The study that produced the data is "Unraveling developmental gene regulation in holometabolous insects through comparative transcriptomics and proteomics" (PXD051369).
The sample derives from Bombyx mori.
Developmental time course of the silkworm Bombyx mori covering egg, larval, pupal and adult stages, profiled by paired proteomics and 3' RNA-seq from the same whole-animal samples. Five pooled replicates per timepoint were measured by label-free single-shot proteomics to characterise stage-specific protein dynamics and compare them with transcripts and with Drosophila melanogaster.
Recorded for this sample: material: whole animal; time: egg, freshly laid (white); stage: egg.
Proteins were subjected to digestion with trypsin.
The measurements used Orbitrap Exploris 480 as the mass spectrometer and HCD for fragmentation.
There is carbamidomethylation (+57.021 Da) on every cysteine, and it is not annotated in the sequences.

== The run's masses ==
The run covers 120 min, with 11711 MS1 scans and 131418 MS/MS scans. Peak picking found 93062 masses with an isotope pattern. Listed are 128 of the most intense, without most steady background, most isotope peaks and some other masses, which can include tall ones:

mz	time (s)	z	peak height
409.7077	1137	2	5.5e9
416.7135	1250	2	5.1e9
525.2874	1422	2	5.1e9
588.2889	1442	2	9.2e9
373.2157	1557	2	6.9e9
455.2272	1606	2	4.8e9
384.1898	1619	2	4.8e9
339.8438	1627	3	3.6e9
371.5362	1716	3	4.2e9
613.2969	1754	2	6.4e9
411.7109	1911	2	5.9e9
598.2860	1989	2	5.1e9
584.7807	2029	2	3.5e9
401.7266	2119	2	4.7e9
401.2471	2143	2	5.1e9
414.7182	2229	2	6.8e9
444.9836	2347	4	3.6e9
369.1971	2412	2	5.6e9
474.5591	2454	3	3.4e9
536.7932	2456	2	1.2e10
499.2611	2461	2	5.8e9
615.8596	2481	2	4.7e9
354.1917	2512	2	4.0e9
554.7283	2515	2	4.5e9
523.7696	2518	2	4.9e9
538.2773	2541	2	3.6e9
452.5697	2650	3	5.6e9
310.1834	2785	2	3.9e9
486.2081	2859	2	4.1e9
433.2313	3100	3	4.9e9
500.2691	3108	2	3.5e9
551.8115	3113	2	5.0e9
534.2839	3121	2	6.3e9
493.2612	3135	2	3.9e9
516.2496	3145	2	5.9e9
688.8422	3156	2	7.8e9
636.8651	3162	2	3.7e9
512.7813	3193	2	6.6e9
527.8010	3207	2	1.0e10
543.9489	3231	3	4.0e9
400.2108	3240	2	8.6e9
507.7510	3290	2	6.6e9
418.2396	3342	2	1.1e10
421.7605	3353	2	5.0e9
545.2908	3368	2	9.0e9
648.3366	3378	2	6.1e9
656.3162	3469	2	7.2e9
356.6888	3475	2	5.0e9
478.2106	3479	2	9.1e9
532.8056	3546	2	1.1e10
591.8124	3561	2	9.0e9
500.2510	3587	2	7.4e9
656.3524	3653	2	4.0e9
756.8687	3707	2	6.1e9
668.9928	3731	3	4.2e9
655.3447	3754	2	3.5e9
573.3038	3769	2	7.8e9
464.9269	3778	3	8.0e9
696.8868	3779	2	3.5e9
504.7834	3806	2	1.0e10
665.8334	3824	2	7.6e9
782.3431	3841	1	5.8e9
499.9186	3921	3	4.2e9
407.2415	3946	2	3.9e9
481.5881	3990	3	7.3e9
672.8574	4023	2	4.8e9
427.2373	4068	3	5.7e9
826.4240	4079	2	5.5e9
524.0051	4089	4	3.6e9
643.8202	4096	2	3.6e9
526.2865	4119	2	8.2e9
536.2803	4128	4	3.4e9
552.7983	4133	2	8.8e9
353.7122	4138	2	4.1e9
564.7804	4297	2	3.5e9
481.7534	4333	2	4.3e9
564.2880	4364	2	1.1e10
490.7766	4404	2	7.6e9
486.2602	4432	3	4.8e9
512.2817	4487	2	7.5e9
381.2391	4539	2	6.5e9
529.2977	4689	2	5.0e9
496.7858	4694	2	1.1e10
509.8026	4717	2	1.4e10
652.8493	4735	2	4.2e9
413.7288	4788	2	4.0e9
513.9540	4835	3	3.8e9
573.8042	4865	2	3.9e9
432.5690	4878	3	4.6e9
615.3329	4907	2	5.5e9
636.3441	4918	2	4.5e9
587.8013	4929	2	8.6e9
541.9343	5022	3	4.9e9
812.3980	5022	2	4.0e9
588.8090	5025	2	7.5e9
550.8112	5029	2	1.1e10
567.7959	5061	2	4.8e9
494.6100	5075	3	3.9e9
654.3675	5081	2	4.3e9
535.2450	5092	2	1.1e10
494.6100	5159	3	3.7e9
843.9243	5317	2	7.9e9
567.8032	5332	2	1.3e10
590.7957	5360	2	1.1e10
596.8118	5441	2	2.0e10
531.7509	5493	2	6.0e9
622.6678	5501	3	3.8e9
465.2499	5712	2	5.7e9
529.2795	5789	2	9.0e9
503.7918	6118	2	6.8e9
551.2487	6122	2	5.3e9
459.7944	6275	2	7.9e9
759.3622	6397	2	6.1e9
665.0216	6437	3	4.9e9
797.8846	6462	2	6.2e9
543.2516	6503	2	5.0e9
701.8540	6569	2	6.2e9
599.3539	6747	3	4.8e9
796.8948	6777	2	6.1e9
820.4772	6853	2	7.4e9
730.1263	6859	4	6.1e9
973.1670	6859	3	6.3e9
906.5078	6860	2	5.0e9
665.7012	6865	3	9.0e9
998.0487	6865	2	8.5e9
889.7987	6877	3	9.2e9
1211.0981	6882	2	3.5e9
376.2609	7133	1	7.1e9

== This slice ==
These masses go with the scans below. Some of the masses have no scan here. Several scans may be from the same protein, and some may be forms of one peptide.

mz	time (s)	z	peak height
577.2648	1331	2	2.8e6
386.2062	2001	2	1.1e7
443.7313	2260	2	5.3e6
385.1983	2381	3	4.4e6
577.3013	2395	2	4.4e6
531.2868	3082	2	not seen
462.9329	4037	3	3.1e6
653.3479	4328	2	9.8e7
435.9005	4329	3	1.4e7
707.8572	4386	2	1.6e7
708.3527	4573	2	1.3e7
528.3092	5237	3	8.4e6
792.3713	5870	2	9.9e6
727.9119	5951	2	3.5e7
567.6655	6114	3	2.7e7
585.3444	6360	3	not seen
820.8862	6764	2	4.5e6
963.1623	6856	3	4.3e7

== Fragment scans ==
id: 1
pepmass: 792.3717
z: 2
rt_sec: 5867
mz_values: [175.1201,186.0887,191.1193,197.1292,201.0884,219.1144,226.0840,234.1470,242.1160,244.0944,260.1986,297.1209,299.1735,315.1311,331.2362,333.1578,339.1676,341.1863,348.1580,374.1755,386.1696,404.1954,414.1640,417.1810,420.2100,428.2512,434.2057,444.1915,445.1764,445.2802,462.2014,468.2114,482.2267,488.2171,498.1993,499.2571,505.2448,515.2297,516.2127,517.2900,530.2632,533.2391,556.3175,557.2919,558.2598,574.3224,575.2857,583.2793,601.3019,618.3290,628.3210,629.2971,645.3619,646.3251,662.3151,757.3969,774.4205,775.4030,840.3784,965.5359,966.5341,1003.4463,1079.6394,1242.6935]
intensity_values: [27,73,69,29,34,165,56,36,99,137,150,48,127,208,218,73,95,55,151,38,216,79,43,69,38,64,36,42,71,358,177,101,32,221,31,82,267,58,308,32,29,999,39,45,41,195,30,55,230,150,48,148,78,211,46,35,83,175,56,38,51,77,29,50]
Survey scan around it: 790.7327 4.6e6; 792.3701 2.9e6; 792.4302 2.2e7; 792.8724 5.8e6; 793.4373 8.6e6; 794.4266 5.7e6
Fragment assignments:
* 234.15 = y2 +SK
* 420.21 = y4 +GE
* 583.28 = y5 +Y
* 840.38 = y7 +EQ
* 1003.45 = y8 +Y
* 339.17 = b3 +(pyro)-QLN
* 468.21 = b4 +E
* 197.13 = a2
Peptide matches:
- (pyro)-QLNELYEQYGESK [0.90]

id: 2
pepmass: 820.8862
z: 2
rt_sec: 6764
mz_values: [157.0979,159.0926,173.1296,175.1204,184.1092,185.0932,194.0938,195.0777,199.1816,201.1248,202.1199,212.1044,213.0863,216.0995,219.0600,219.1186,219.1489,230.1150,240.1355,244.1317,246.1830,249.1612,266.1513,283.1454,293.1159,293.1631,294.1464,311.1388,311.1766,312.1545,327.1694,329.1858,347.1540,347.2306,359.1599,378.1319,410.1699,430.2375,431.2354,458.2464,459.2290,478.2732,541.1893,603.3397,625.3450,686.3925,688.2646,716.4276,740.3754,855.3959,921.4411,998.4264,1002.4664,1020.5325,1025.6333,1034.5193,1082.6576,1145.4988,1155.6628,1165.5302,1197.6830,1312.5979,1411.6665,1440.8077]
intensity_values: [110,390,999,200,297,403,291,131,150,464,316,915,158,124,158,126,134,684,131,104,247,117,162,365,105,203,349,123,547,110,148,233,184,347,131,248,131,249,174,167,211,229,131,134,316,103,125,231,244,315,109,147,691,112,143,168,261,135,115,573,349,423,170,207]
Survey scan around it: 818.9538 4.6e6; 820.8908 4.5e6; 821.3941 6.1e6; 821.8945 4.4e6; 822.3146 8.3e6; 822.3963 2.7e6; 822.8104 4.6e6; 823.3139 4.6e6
Fragment assignments:
* 246.18 = y2 +VK
* 347.23 = y3 +T
* 478.27 = y4 +M
* 625.35 = y5 +F
* 740.38 = y6 +D
* 855.40 = y7 +D
* 1002.47 = y8 +F
* 1165.53 = y9 +Y
* 1312.60 = y10 +F
* 1411.67 = y11 +V
* 230.12 = b2 +QT
* 329.19 = b3 +V
* 212.10 = b2-H2O
* 213.09 = b2-NH3
* 311.18 = b3-H2O
* 312.15 = b3-NH3
* 458.25 = b4-H2O
* 459.23 = b4-NH3
* 998.43 = b8-H2O
* 1145.50 = b9-H2O
* 202.12 = a2
* 173.13 = internal-TV-CO
* 201.12 = internal-TV
* 283.15 = internal-FY-CO
* 311.14 = internal-FY
* 378.13 = internal-FDD
Peptide matches:
- QTVFYFDDFMTVK [0.90]

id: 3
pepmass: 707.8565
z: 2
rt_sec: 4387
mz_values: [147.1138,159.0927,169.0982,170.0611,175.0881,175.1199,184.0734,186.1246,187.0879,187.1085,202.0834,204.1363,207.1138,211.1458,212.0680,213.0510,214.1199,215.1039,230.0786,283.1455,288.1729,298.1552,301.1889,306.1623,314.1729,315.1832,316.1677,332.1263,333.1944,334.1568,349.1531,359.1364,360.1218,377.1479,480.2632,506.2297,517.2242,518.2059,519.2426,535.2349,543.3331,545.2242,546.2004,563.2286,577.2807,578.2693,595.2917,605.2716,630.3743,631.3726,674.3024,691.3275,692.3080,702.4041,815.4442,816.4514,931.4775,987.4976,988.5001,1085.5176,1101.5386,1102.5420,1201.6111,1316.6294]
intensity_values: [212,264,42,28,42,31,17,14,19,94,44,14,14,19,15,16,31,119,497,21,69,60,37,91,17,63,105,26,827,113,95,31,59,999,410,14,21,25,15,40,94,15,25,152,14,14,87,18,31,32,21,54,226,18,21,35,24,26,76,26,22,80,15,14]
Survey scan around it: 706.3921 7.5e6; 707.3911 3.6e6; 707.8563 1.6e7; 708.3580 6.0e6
Fragment assignments:
* 147.11 = y1 +K
* 333.19 = y2 +W
* 543.33 = y4 +PL
* 815.44 = y7 +NAS
* 987.50 = y9 +GD
* 1101.54 = y10 +N
* 215.10 = b2 +VD
* 314.17 = b3 +V
* 315.18 = y2-H2O
* 316.17 = y2-NH3
* 187.11 = a2
* 159.09 = imm(W)
Peptide matches:
- VDVNGDNASPLWK [0.99]

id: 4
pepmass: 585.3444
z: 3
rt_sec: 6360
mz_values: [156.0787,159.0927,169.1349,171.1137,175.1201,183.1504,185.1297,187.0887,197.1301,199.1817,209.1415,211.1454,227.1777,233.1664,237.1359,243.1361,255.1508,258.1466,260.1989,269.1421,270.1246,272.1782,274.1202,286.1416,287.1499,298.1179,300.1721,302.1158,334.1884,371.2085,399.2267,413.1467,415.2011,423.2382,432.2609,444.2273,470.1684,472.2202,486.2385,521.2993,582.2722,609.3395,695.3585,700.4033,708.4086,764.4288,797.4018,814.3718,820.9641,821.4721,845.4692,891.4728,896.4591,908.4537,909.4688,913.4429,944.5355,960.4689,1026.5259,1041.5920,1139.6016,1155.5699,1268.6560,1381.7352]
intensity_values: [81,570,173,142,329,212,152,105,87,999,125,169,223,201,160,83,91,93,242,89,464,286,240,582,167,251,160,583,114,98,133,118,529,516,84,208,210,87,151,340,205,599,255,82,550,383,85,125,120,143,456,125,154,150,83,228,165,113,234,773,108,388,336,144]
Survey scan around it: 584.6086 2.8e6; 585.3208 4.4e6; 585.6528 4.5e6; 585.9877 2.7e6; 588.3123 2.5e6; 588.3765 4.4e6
Fragment assignments:
* 260.20 = y2 +IK
* 944.54 = y8
* 764.43 = y13^2
* 820.96 = y14^2 +I
* 227.18 = b2 +II
* 1139.60 = b10
* 1381.74 = b12 +IE
* 199.18 = a2
* 821.47 = y14^2 13C
Peptide matches:
- IIEANRLDDVIEIIK [0.90]

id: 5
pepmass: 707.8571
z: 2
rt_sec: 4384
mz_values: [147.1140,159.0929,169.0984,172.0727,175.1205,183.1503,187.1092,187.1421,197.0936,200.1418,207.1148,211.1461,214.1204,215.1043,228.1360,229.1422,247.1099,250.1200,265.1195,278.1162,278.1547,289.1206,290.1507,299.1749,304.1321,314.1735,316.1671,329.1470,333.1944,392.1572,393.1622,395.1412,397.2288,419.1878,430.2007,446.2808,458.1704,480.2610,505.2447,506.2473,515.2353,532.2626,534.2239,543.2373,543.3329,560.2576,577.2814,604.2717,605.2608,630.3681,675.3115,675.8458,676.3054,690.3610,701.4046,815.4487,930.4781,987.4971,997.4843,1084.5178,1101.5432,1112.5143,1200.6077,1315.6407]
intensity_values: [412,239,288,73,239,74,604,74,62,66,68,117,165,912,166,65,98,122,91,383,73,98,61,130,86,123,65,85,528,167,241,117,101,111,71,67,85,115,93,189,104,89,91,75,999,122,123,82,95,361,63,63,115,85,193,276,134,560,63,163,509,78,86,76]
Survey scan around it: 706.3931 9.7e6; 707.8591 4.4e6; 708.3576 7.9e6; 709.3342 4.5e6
The same precursor as scan 3 and at about the same time. Recurring here: scan 3's b2, b3, y1, y2, y4, y7, y9 and y10.
Fragment assignments:
* 147.11 = y1 +K
* 333.19 = y2 +W
* 446.28 = y3 +L
* 543.33 = y4 +P
* 630.37 = y5 +S
* 701.40 = y6 +A
* 815.45 = y7 +N
* 930.48 = y8 +D
* 987.50 = y9 +G
* 1101.54 = y10 +N
* 1200.61 = y11 +V
* 1315.64 = y12 +D
* 215.10 = b2 +VD
* 314.17 = b3 +V
* 316.17 = y2-NH3
* 1084.52 = y10-NH3
* 197.09 = b2-H2O
* 187.11 = a2
* 172.07 = internal-NG
* 183.15 = internal-PL-CO
* 211.15 = internal-PL
* 214.12 = internal-VN
* 329.15 = internal-DVN
* 397.23 = internal-PLW
* 159.09 = imm(W)
Peptide matches:
- VDVNGDNASPLWK [0.99]

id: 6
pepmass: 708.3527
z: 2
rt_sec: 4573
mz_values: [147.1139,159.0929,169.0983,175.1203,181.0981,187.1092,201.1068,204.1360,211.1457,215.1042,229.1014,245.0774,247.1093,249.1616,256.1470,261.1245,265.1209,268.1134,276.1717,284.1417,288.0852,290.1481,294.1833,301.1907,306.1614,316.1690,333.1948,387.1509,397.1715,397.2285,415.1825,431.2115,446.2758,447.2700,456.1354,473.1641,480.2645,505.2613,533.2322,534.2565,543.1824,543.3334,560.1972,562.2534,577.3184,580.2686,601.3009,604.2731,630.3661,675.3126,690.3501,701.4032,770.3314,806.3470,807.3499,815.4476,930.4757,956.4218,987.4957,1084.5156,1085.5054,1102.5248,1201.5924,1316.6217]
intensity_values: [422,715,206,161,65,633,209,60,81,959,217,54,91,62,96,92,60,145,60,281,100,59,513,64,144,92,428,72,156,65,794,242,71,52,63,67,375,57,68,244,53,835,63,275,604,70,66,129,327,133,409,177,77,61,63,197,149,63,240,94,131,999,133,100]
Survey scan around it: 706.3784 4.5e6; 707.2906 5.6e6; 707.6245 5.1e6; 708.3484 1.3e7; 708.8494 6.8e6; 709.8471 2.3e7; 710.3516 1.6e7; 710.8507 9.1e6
Relative to scan 5, this peptide measures about 0.99 Da heavier. Recurring here: that scan's y2, y3, y4, y5, y6, y7, y8 and y9. Shifted by that mass: scan 5's y10 to 1102.52, y11 to 1201.59, y12 to 1316.62.
Fragment assignments:
* 147.11 = y1 +K
* 333.19 = y2 +W
* 446.28 = y3 +L
* 543.33 = y4 +P
* 630.37 = y5 +S
* 701.40 = y6 +A
* 815.45 = y7 +N
* 930.48 = y8 +D
* 987.50 = y9 +G
* 1102.52 = y10 +N(deam)
* 1201.59 = y11 +V
* 601.30 = y11^2
* 1316.62 = y12 +D
* 215.10 = b2 +VD
* 316.17 = y2-NH3
* 1084.52 = y10-H2O
* 1085.51 = y10-NH3
* 187.11 = a2
* 211.15 = internal-PL
* 288.09 = internal-N(deam)GD
* 387.15 = internal-DVN(deam)G
* 397.23 = internal-PLW
* 159.09 = imm(W)
Peptide matches:
- VDVN(deam)GDNASPLWK [0.90]

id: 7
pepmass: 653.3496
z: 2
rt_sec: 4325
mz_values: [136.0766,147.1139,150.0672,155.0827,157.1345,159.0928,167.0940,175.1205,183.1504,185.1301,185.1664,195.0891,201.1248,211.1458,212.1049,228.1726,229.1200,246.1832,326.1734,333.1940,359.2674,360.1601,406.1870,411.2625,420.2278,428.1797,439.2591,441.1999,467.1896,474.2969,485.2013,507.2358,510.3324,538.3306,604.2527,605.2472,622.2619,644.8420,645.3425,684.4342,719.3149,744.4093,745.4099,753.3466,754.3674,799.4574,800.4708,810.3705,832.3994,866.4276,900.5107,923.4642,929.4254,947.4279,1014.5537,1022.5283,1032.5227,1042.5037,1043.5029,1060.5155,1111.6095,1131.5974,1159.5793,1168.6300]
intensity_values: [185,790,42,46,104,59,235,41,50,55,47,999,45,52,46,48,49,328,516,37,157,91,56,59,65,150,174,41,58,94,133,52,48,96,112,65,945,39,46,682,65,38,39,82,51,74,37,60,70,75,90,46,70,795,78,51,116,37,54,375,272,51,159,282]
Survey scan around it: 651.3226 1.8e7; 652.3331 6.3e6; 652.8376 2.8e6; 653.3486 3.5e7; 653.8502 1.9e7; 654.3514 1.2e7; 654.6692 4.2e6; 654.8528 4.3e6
Fragment assignments:
* 147.11 = y1 +K
* 246.18 = y2 +V
* 359.27 = y3 +L
* 474.30 = y4 +D
* 684.43 = y6 +PL
* 799.46 = y7 +D
* 900.51 = y8 +T
* 1014.55 = y9 +N
* 1111.61 = y10 +P
* 1168.63 = y11 +G
* 195.09 = b2 +HG
* 406.19 = b4 +PN
* 507.24 = b5 +T
* 622.26 = b6 +D
* 719.31 = b7 +P
* 360.16 = b7^2
* 832.40 = b8 +L
* 947.43 = b9 +D
* 1060.52 = b10 +L
* 1159.58 = b11 +V
* 228.17 = y2-H2O
* 604.25 = b6-H2O
* 929.43 = b9-H2O
* 1042.50 = b10-H2O
* 167.09 = a2
* 1032.52 = a10
* 644.84 = parent-NH3^2
* 155.08 = internal-GP
* 183.15 = internal-PL-CO
* 201.12 = internal-LD-CO
* 211.15 = internal-PL
* 212.10 = internal-PN
* 229.12 = internal-LD
* 326.17 = internal-DPL
* 428.18 = internal-PNTD
* 439.26 = internal-PLDL
* 441.20 = internal-DPLD
* 538.33 = internal-PLDLV
* 645.34 = parent-NH3^2 13C
Peptide matches:
- HGPNTDPLDLVK [0.99]

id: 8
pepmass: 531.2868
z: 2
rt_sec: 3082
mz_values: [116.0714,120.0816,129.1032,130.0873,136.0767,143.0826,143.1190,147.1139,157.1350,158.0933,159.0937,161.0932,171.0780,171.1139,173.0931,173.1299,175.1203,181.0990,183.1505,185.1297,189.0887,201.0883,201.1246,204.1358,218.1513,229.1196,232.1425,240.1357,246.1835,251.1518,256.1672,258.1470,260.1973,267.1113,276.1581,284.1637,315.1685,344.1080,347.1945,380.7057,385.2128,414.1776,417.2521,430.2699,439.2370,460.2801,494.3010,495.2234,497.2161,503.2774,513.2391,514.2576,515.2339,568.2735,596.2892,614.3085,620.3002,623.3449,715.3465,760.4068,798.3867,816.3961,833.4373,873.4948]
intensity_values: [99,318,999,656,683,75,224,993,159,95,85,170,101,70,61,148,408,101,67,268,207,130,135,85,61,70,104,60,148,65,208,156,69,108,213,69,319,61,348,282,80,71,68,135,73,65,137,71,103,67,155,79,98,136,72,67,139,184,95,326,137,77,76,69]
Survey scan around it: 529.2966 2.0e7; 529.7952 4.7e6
Fragment assignments:
* 147.11 = y1 +K
* 246.18 = y2 +V
* 494.30 = y4 +FT
* 623.34 = y5 +E
* 760.41 = y6 +H
* 380.71 = y6^2
* 873.49 = y7 +I
* 189.09 = b2 +TS
* 439.24 = b4 +IH
* 568.27 = b5 +E
* 715.35 = b6 +F
* 816.40 = b7 +T
* 129.10 = y1-H2O
* 130.09 = y1-NH3
* 171.08 = b2-H2O
* 284.16 = b3-H2O
* 798.39 = b7-H2O
* 161.09 = a2
* 414.18 = internal-HEF
* 120.08 = imm(F)
Peptide matches:
- TSIHEFTVK [0.99]

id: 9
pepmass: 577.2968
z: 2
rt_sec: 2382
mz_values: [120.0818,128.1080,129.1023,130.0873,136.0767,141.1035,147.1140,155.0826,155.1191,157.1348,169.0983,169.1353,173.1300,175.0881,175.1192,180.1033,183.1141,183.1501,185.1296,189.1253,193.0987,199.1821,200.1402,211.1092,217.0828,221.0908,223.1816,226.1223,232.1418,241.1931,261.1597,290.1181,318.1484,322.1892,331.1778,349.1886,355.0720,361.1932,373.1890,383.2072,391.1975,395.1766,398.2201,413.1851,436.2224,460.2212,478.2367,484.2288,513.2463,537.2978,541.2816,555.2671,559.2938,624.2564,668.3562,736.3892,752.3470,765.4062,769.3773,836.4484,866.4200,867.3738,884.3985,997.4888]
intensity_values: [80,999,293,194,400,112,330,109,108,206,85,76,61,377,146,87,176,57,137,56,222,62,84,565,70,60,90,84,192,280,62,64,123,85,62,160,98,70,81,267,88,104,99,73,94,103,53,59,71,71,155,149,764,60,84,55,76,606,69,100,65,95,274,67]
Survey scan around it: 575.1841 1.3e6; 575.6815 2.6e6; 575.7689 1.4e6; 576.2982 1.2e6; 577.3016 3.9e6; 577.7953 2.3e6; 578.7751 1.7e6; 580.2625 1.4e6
Fragment assignments:
* 175.12 = y1 +R
* 232.14 = y2 +G
* 484.23 = y4 +HD
* 555.27 = y5 +A
* 668.36 = y6 +L
* 765.41 = y7 +P
* 383.21 = y7^2
* 836.45 = y8 +A
* 221.09 = b2 +YG
* 318.15 = b3 +P
* 193.10 = a2
* 226.12 = internal-GPA
* 322.19 = internal-LAH
* 136.08 = imm(Y)
Peptide matches:
- YGPAPLAHDGR [0.99]

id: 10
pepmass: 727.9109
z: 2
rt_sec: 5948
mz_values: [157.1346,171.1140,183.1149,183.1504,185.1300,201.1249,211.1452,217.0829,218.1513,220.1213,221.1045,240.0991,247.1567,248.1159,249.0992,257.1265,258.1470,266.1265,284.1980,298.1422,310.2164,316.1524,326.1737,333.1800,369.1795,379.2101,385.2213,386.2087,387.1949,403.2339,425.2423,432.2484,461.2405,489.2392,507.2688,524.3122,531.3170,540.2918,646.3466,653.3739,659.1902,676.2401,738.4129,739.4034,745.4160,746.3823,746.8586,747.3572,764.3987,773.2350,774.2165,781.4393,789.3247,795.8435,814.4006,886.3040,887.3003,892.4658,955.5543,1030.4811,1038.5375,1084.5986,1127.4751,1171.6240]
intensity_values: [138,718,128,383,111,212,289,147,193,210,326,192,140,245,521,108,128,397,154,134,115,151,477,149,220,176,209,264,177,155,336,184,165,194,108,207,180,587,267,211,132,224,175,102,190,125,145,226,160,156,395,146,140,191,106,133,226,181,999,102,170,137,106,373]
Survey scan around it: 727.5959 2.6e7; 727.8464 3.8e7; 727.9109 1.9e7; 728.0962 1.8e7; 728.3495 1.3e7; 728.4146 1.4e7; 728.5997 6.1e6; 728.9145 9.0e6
Fragment assignments:
* 218.15 = y2 +AK
* 333.18 = y3 +D
* 432.25 = y4 +V
* 531.32 = y5 +V
* 646.35 = y6 +D
* 745.42 = y7 +V
* 955.55 = y9 +PL
* 1084.60 = y10 +E
* 1171.62 = y11 +S
* 171.11 = b2 +VA
* 284.20 = b3 +I
* 201.12 = y2-NH3
* 316.15 = y3-NH3
* 310.22 = internal-PLV
* 425.24 = internal-PLVD
* 524.31 = internal-PLVDV
Peptide matches:
- VAISEPLVDVVDAK [0.99]

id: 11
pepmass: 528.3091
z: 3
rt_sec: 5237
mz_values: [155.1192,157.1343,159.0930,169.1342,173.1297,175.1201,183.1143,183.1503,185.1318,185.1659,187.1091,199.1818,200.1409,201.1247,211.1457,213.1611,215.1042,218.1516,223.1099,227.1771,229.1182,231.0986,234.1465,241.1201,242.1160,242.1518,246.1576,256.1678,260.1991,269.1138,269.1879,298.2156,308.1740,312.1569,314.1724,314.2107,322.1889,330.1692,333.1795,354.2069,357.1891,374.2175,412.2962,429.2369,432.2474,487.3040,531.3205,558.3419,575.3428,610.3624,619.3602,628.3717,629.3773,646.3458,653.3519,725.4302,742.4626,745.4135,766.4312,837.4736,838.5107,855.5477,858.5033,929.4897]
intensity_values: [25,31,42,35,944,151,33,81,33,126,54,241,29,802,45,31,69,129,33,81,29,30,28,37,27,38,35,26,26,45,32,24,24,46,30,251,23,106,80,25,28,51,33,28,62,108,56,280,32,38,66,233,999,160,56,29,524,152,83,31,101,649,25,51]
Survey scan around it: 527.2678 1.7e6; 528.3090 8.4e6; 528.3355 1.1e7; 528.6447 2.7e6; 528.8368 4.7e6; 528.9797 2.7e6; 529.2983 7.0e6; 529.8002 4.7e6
Relative to scan 10, the neutral mass is about 128.10 Da heavier. Recurring here: that scan's y2, y3, y4, y5, y6 and y7. Moved by the same mass: that scan's b3 to 412.30 (b4 here).
Fragment assignments:
* 218.15 = y2 +AK
* 333.18 = y3 +D
* 432.25 = y4 +V
* 531.32 = y5 +V
* 646.35 = y6 +D
* 745.41 = y7 +V
* 858.50 = y8 +L
* 412.30 = b4
* 628.37 = b6 +SE
* 725.43 = b7 +P
* 838.51 = b8 +L
* 200.14 = y2-H2O
* 201.12 = y2-NH3
* 211.15 = b2-NH3
* 610.36 = b6-H2O
* 354.21 = b7-H2O^2
* 312.16 = internal-ISE-H2O
* 314.17 = internal-VDV
* 330.17 = internal-ISE
Peptide matches:
- KVAISEPLVDVVDAK [0.99]

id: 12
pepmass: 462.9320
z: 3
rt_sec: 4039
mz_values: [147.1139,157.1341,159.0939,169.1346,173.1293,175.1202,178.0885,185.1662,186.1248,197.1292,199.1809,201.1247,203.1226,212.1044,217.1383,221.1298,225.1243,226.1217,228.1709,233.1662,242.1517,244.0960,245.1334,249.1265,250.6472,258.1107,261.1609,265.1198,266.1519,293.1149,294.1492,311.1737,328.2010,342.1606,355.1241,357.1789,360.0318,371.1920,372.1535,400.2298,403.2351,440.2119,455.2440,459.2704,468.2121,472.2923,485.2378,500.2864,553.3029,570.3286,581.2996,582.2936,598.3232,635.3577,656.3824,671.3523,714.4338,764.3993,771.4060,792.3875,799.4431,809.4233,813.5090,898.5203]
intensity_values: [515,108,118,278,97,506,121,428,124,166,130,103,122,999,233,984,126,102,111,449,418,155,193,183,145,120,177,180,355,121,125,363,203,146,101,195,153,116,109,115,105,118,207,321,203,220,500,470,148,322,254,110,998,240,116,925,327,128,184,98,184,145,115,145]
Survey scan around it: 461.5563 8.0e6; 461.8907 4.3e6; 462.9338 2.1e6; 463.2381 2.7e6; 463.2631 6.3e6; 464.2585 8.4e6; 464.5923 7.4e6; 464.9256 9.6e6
Fragment assignments:
* 175.12 = y1 +R
* 403.24 = y3 +VE
* 500.29 = y4 +P
* 250.65 = y4^2
* 656.38 = y6 +GV
* 771.41 = y7 +D
* 261.16 = b2 +FI
* 598.32 = b11-NH3^2
* 233.17 = a2
Peptide matches:
- FIINKDGVPVER [0.99]

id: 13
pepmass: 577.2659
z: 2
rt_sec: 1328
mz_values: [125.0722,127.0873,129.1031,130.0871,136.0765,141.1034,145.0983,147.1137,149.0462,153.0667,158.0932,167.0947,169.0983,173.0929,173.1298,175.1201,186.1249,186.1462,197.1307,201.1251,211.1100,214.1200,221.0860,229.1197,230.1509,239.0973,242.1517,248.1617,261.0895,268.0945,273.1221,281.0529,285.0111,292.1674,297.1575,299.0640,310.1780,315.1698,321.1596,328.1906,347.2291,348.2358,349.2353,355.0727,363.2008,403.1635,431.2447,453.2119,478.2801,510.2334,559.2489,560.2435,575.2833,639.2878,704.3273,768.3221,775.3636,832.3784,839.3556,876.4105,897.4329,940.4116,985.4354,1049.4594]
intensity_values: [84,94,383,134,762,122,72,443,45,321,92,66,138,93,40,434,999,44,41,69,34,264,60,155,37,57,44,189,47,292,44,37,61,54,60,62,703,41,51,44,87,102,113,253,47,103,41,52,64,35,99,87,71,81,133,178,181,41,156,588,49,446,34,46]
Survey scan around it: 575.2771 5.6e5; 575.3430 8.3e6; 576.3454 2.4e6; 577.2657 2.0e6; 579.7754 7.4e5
Fragment assignments:
* 175.12 = y1 +R
* 363.20 = y3 +TS
* 510.23 = y4 +M(ox)
* 639.29 = y5 +E
* 768.32 = y6 +E
* 839.36 = y7 +A
* 940.41 = y8 +T
* 214.12 = b2 +NV
* 315.17 = b3 +T
* 158.09 = y1-NH3
* 575.28 = y5-CH4SO
* 704.33 = y6-CH4SO
* 775.36 = y7-CH4SO
* 876.41 = y8-CH4SO
* 297.16 = b3-H2O
* 186.12 = a2
Peptide matches:
- NVTAEEM(ox)TSR [0.99]

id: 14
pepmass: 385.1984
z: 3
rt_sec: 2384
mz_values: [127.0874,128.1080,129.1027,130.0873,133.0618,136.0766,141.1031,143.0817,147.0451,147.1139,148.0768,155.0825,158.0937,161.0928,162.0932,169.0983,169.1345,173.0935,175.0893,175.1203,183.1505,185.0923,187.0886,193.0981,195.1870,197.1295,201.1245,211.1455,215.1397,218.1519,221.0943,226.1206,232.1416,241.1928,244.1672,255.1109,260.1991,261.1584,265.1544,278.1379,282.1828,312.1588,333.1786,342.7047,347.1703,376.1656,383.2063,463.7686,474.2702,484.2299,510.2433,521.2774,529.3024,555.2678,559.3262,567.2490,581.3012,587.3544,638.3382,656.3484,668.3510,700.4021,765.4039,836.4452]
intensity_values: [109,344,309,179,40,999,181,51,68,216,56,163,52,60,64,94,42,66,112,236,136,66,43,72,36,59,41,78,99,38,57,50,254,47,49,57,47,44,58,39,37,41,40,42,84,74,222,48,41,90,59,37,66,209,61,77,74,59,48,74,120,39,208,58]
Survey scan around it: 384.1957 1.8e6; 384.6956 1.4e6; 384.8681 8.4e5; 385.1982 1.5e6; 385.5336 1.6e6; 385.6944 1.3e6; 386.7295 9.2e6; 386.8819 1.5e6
The same neutral mass as scan 9, at another charge and at about the same time. Shared peaks include that scan's y1, y2, y4, y5, y6, y7, y7^2 and y8.
Fragment assignments:
* 175.12 = y1 +R
* 232.14 = y2 +G
* 347.17 = y3 +D
* 484.23 = y4 +H
* 555.27 = y5 +A
* 278.14 = y5^2
* 668.35 = y6 +L
* 765.40 = y7 +P
* 383.21 = y7^2
* 836.45 = y8 +A
* 221.09 = b2 +YG
* 158.09 = y1-NH3
* 193.10 = a2
* 127.09 = internal-GP-CO
* 141.10 = internal-PA-CO
* 155.08 = internal-GP
* 169.10 = internal-PA
* 183.15 = internal-PL-CO
* 211.15 = internal-PL
* 226.12 = internal-GPA
* 282.18 = internal-APL
* 136.08 = imm(Y)
Peptide matches:
- YGPAPLAHDGR [0.99]

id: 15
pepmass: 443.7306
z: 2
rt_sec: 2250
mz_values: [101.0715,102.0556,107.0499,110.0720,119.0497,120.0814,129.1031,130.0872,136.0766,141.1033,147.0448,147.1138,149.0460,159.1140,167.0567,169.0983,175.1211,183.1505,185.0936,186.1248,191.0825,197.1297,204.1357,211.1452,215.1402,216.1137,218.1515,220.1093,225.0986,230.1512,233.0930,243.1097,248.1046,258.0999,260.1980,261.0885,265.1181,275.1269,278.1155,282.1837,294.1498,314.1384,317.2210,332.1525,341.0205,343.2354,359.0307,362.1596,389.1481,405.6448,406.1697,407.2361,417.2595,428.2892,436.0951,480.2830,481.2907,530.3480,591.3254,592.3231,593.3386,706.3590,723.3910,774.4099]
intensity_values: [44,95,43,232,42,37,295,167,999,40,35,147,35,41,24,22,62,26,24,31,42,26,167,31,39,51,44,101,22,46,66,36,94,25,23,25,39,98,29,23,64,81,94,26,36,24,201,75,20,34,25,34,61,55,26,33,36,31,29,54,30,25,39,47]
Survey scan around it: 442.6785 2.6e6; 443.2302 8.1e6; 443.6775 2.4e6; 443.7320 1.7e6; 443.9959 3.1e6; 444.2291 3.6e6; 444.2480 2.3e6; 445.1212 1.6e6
Fragment assignments: nothing assigned
Peptide matches: no reliable match

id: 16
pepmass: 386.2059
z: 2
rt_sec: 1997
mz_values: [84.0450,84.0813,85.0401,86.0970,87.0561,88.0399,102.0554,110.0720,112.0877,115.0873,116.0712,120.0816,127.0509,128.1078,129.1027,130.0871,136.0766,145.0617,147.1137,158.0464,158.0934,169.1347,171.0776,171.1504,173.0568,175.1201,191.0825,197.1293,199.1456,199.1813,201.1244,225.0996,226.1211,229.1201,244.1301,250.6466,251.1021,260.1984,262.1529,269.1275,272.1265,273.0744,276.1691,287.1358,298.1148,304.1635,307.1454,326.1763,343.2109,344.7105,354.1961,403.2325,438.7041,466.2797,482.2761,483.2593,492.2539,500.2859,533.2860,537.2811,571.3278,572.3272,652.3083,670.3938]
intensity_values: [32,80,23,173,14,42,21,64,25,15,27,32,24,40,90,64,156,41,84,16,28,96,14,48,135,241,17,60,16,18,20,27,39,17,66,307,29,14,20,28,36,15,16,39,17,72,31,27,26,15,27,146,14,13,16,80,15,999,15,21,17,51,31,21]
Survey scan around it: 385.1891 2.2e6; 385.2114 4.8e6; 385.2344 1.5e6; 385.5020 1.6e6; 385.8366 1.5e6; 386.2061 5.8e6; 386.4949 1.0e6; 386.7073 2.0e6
Against scan 12, the neutral mass is about 615.38 Da lighter. Recurring here: scan 12's y1, y3, y4 and y4^2.
Fragment assignments:
* 175.12 = y1 +R
* 304.16 = y2 +E
* 403.23 = y3 +V
* 500.29 = y4 +P
* 250.65 = y4^2
* 173.06 = b2 +DG
* 272.13 = b3 +V
* 158.09 = y1-NH3
* 287.14 = y2-NH3
* 482.28 = y4-H2O
* 483.26 = y4-NH3
* 88.04 = a1
* 145.06 = a2
* 244.13 = a3
* 169.13 = internal-VP-CO
* 197.13 = internal-VP
* 201.12 = internal-VE-CO
* 229.12 = internal-VE
* 84.05 = imm(E-H2O)
* 102.06 = imm(E)
* 112.09 = imm(R-NH3)
Peptide matches:
- DGVPVER [0.99]

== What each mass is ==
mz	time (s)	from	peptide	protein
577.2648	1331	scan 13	NVTAEEM(ox)TSR	type I protein arginine methyltransferase (A0A8R2ALF4)
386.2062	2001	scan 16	DGVPVER	gpx
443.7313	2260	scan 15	unlabelled	-
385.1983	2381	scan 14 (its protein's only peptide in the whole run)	YGPAPLAHDGR	BmorCPH30 (rests on one peptide)
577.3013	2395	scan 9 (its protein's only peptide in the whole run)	YGPAPLAHDGR	BmorCPH30 (rests on one peptide)
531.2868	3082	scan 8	TSIHEFTVK	gpx
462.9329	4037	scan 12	FIINKDGVPVER	gpx
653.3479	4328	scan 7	HGPNTDPLDLVK	gpx
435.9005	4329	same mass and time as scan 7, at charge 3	HGPNTDPLDLVK	gpx
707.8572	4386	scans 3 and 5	VDVNGDNASPLWK	gpx
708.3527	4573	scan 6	VDVN(deam)GDNASPLWK	gpx
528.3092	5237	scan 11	KVAISEPLVDVVDAK	type I protein arginine methyltransferase (A0A8R2ALF4)
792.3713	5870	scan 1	(pyro)-QLNELYEQYGESK	gpx
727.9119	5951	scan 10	VAISEPLVDVVDAK	type I protein arginine methyltransferase (A0A8R2ALF4)
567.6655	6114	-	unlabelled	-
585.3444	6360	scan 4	IIEANRLDDVIEIIK	type I protein arginine methyltransferase (A0A8R2ALF4)
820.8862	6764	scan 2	QTVFYFDDFMTVK	type I protein arginine methyltransferase (A0A8R2ALF4)
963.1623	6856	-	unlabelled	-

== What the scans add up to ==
- Scans 1, 3, 5, 6, 7, 8, 12 and 16: 6 peptides of Glutathione peroxidase (gpx, Q4H1F9). These scans cover residues 42-50, 85-97, 137-149 and 170-193 of its 199 residues.
- Scans 2, 4, 10, 11 and 13: 5 peptides of type I protein arginine methyltransferase (A0A8R2ALF4). These scans cover residues 26-35, 114-128, 214-228 and 299-311 of its 356 residues.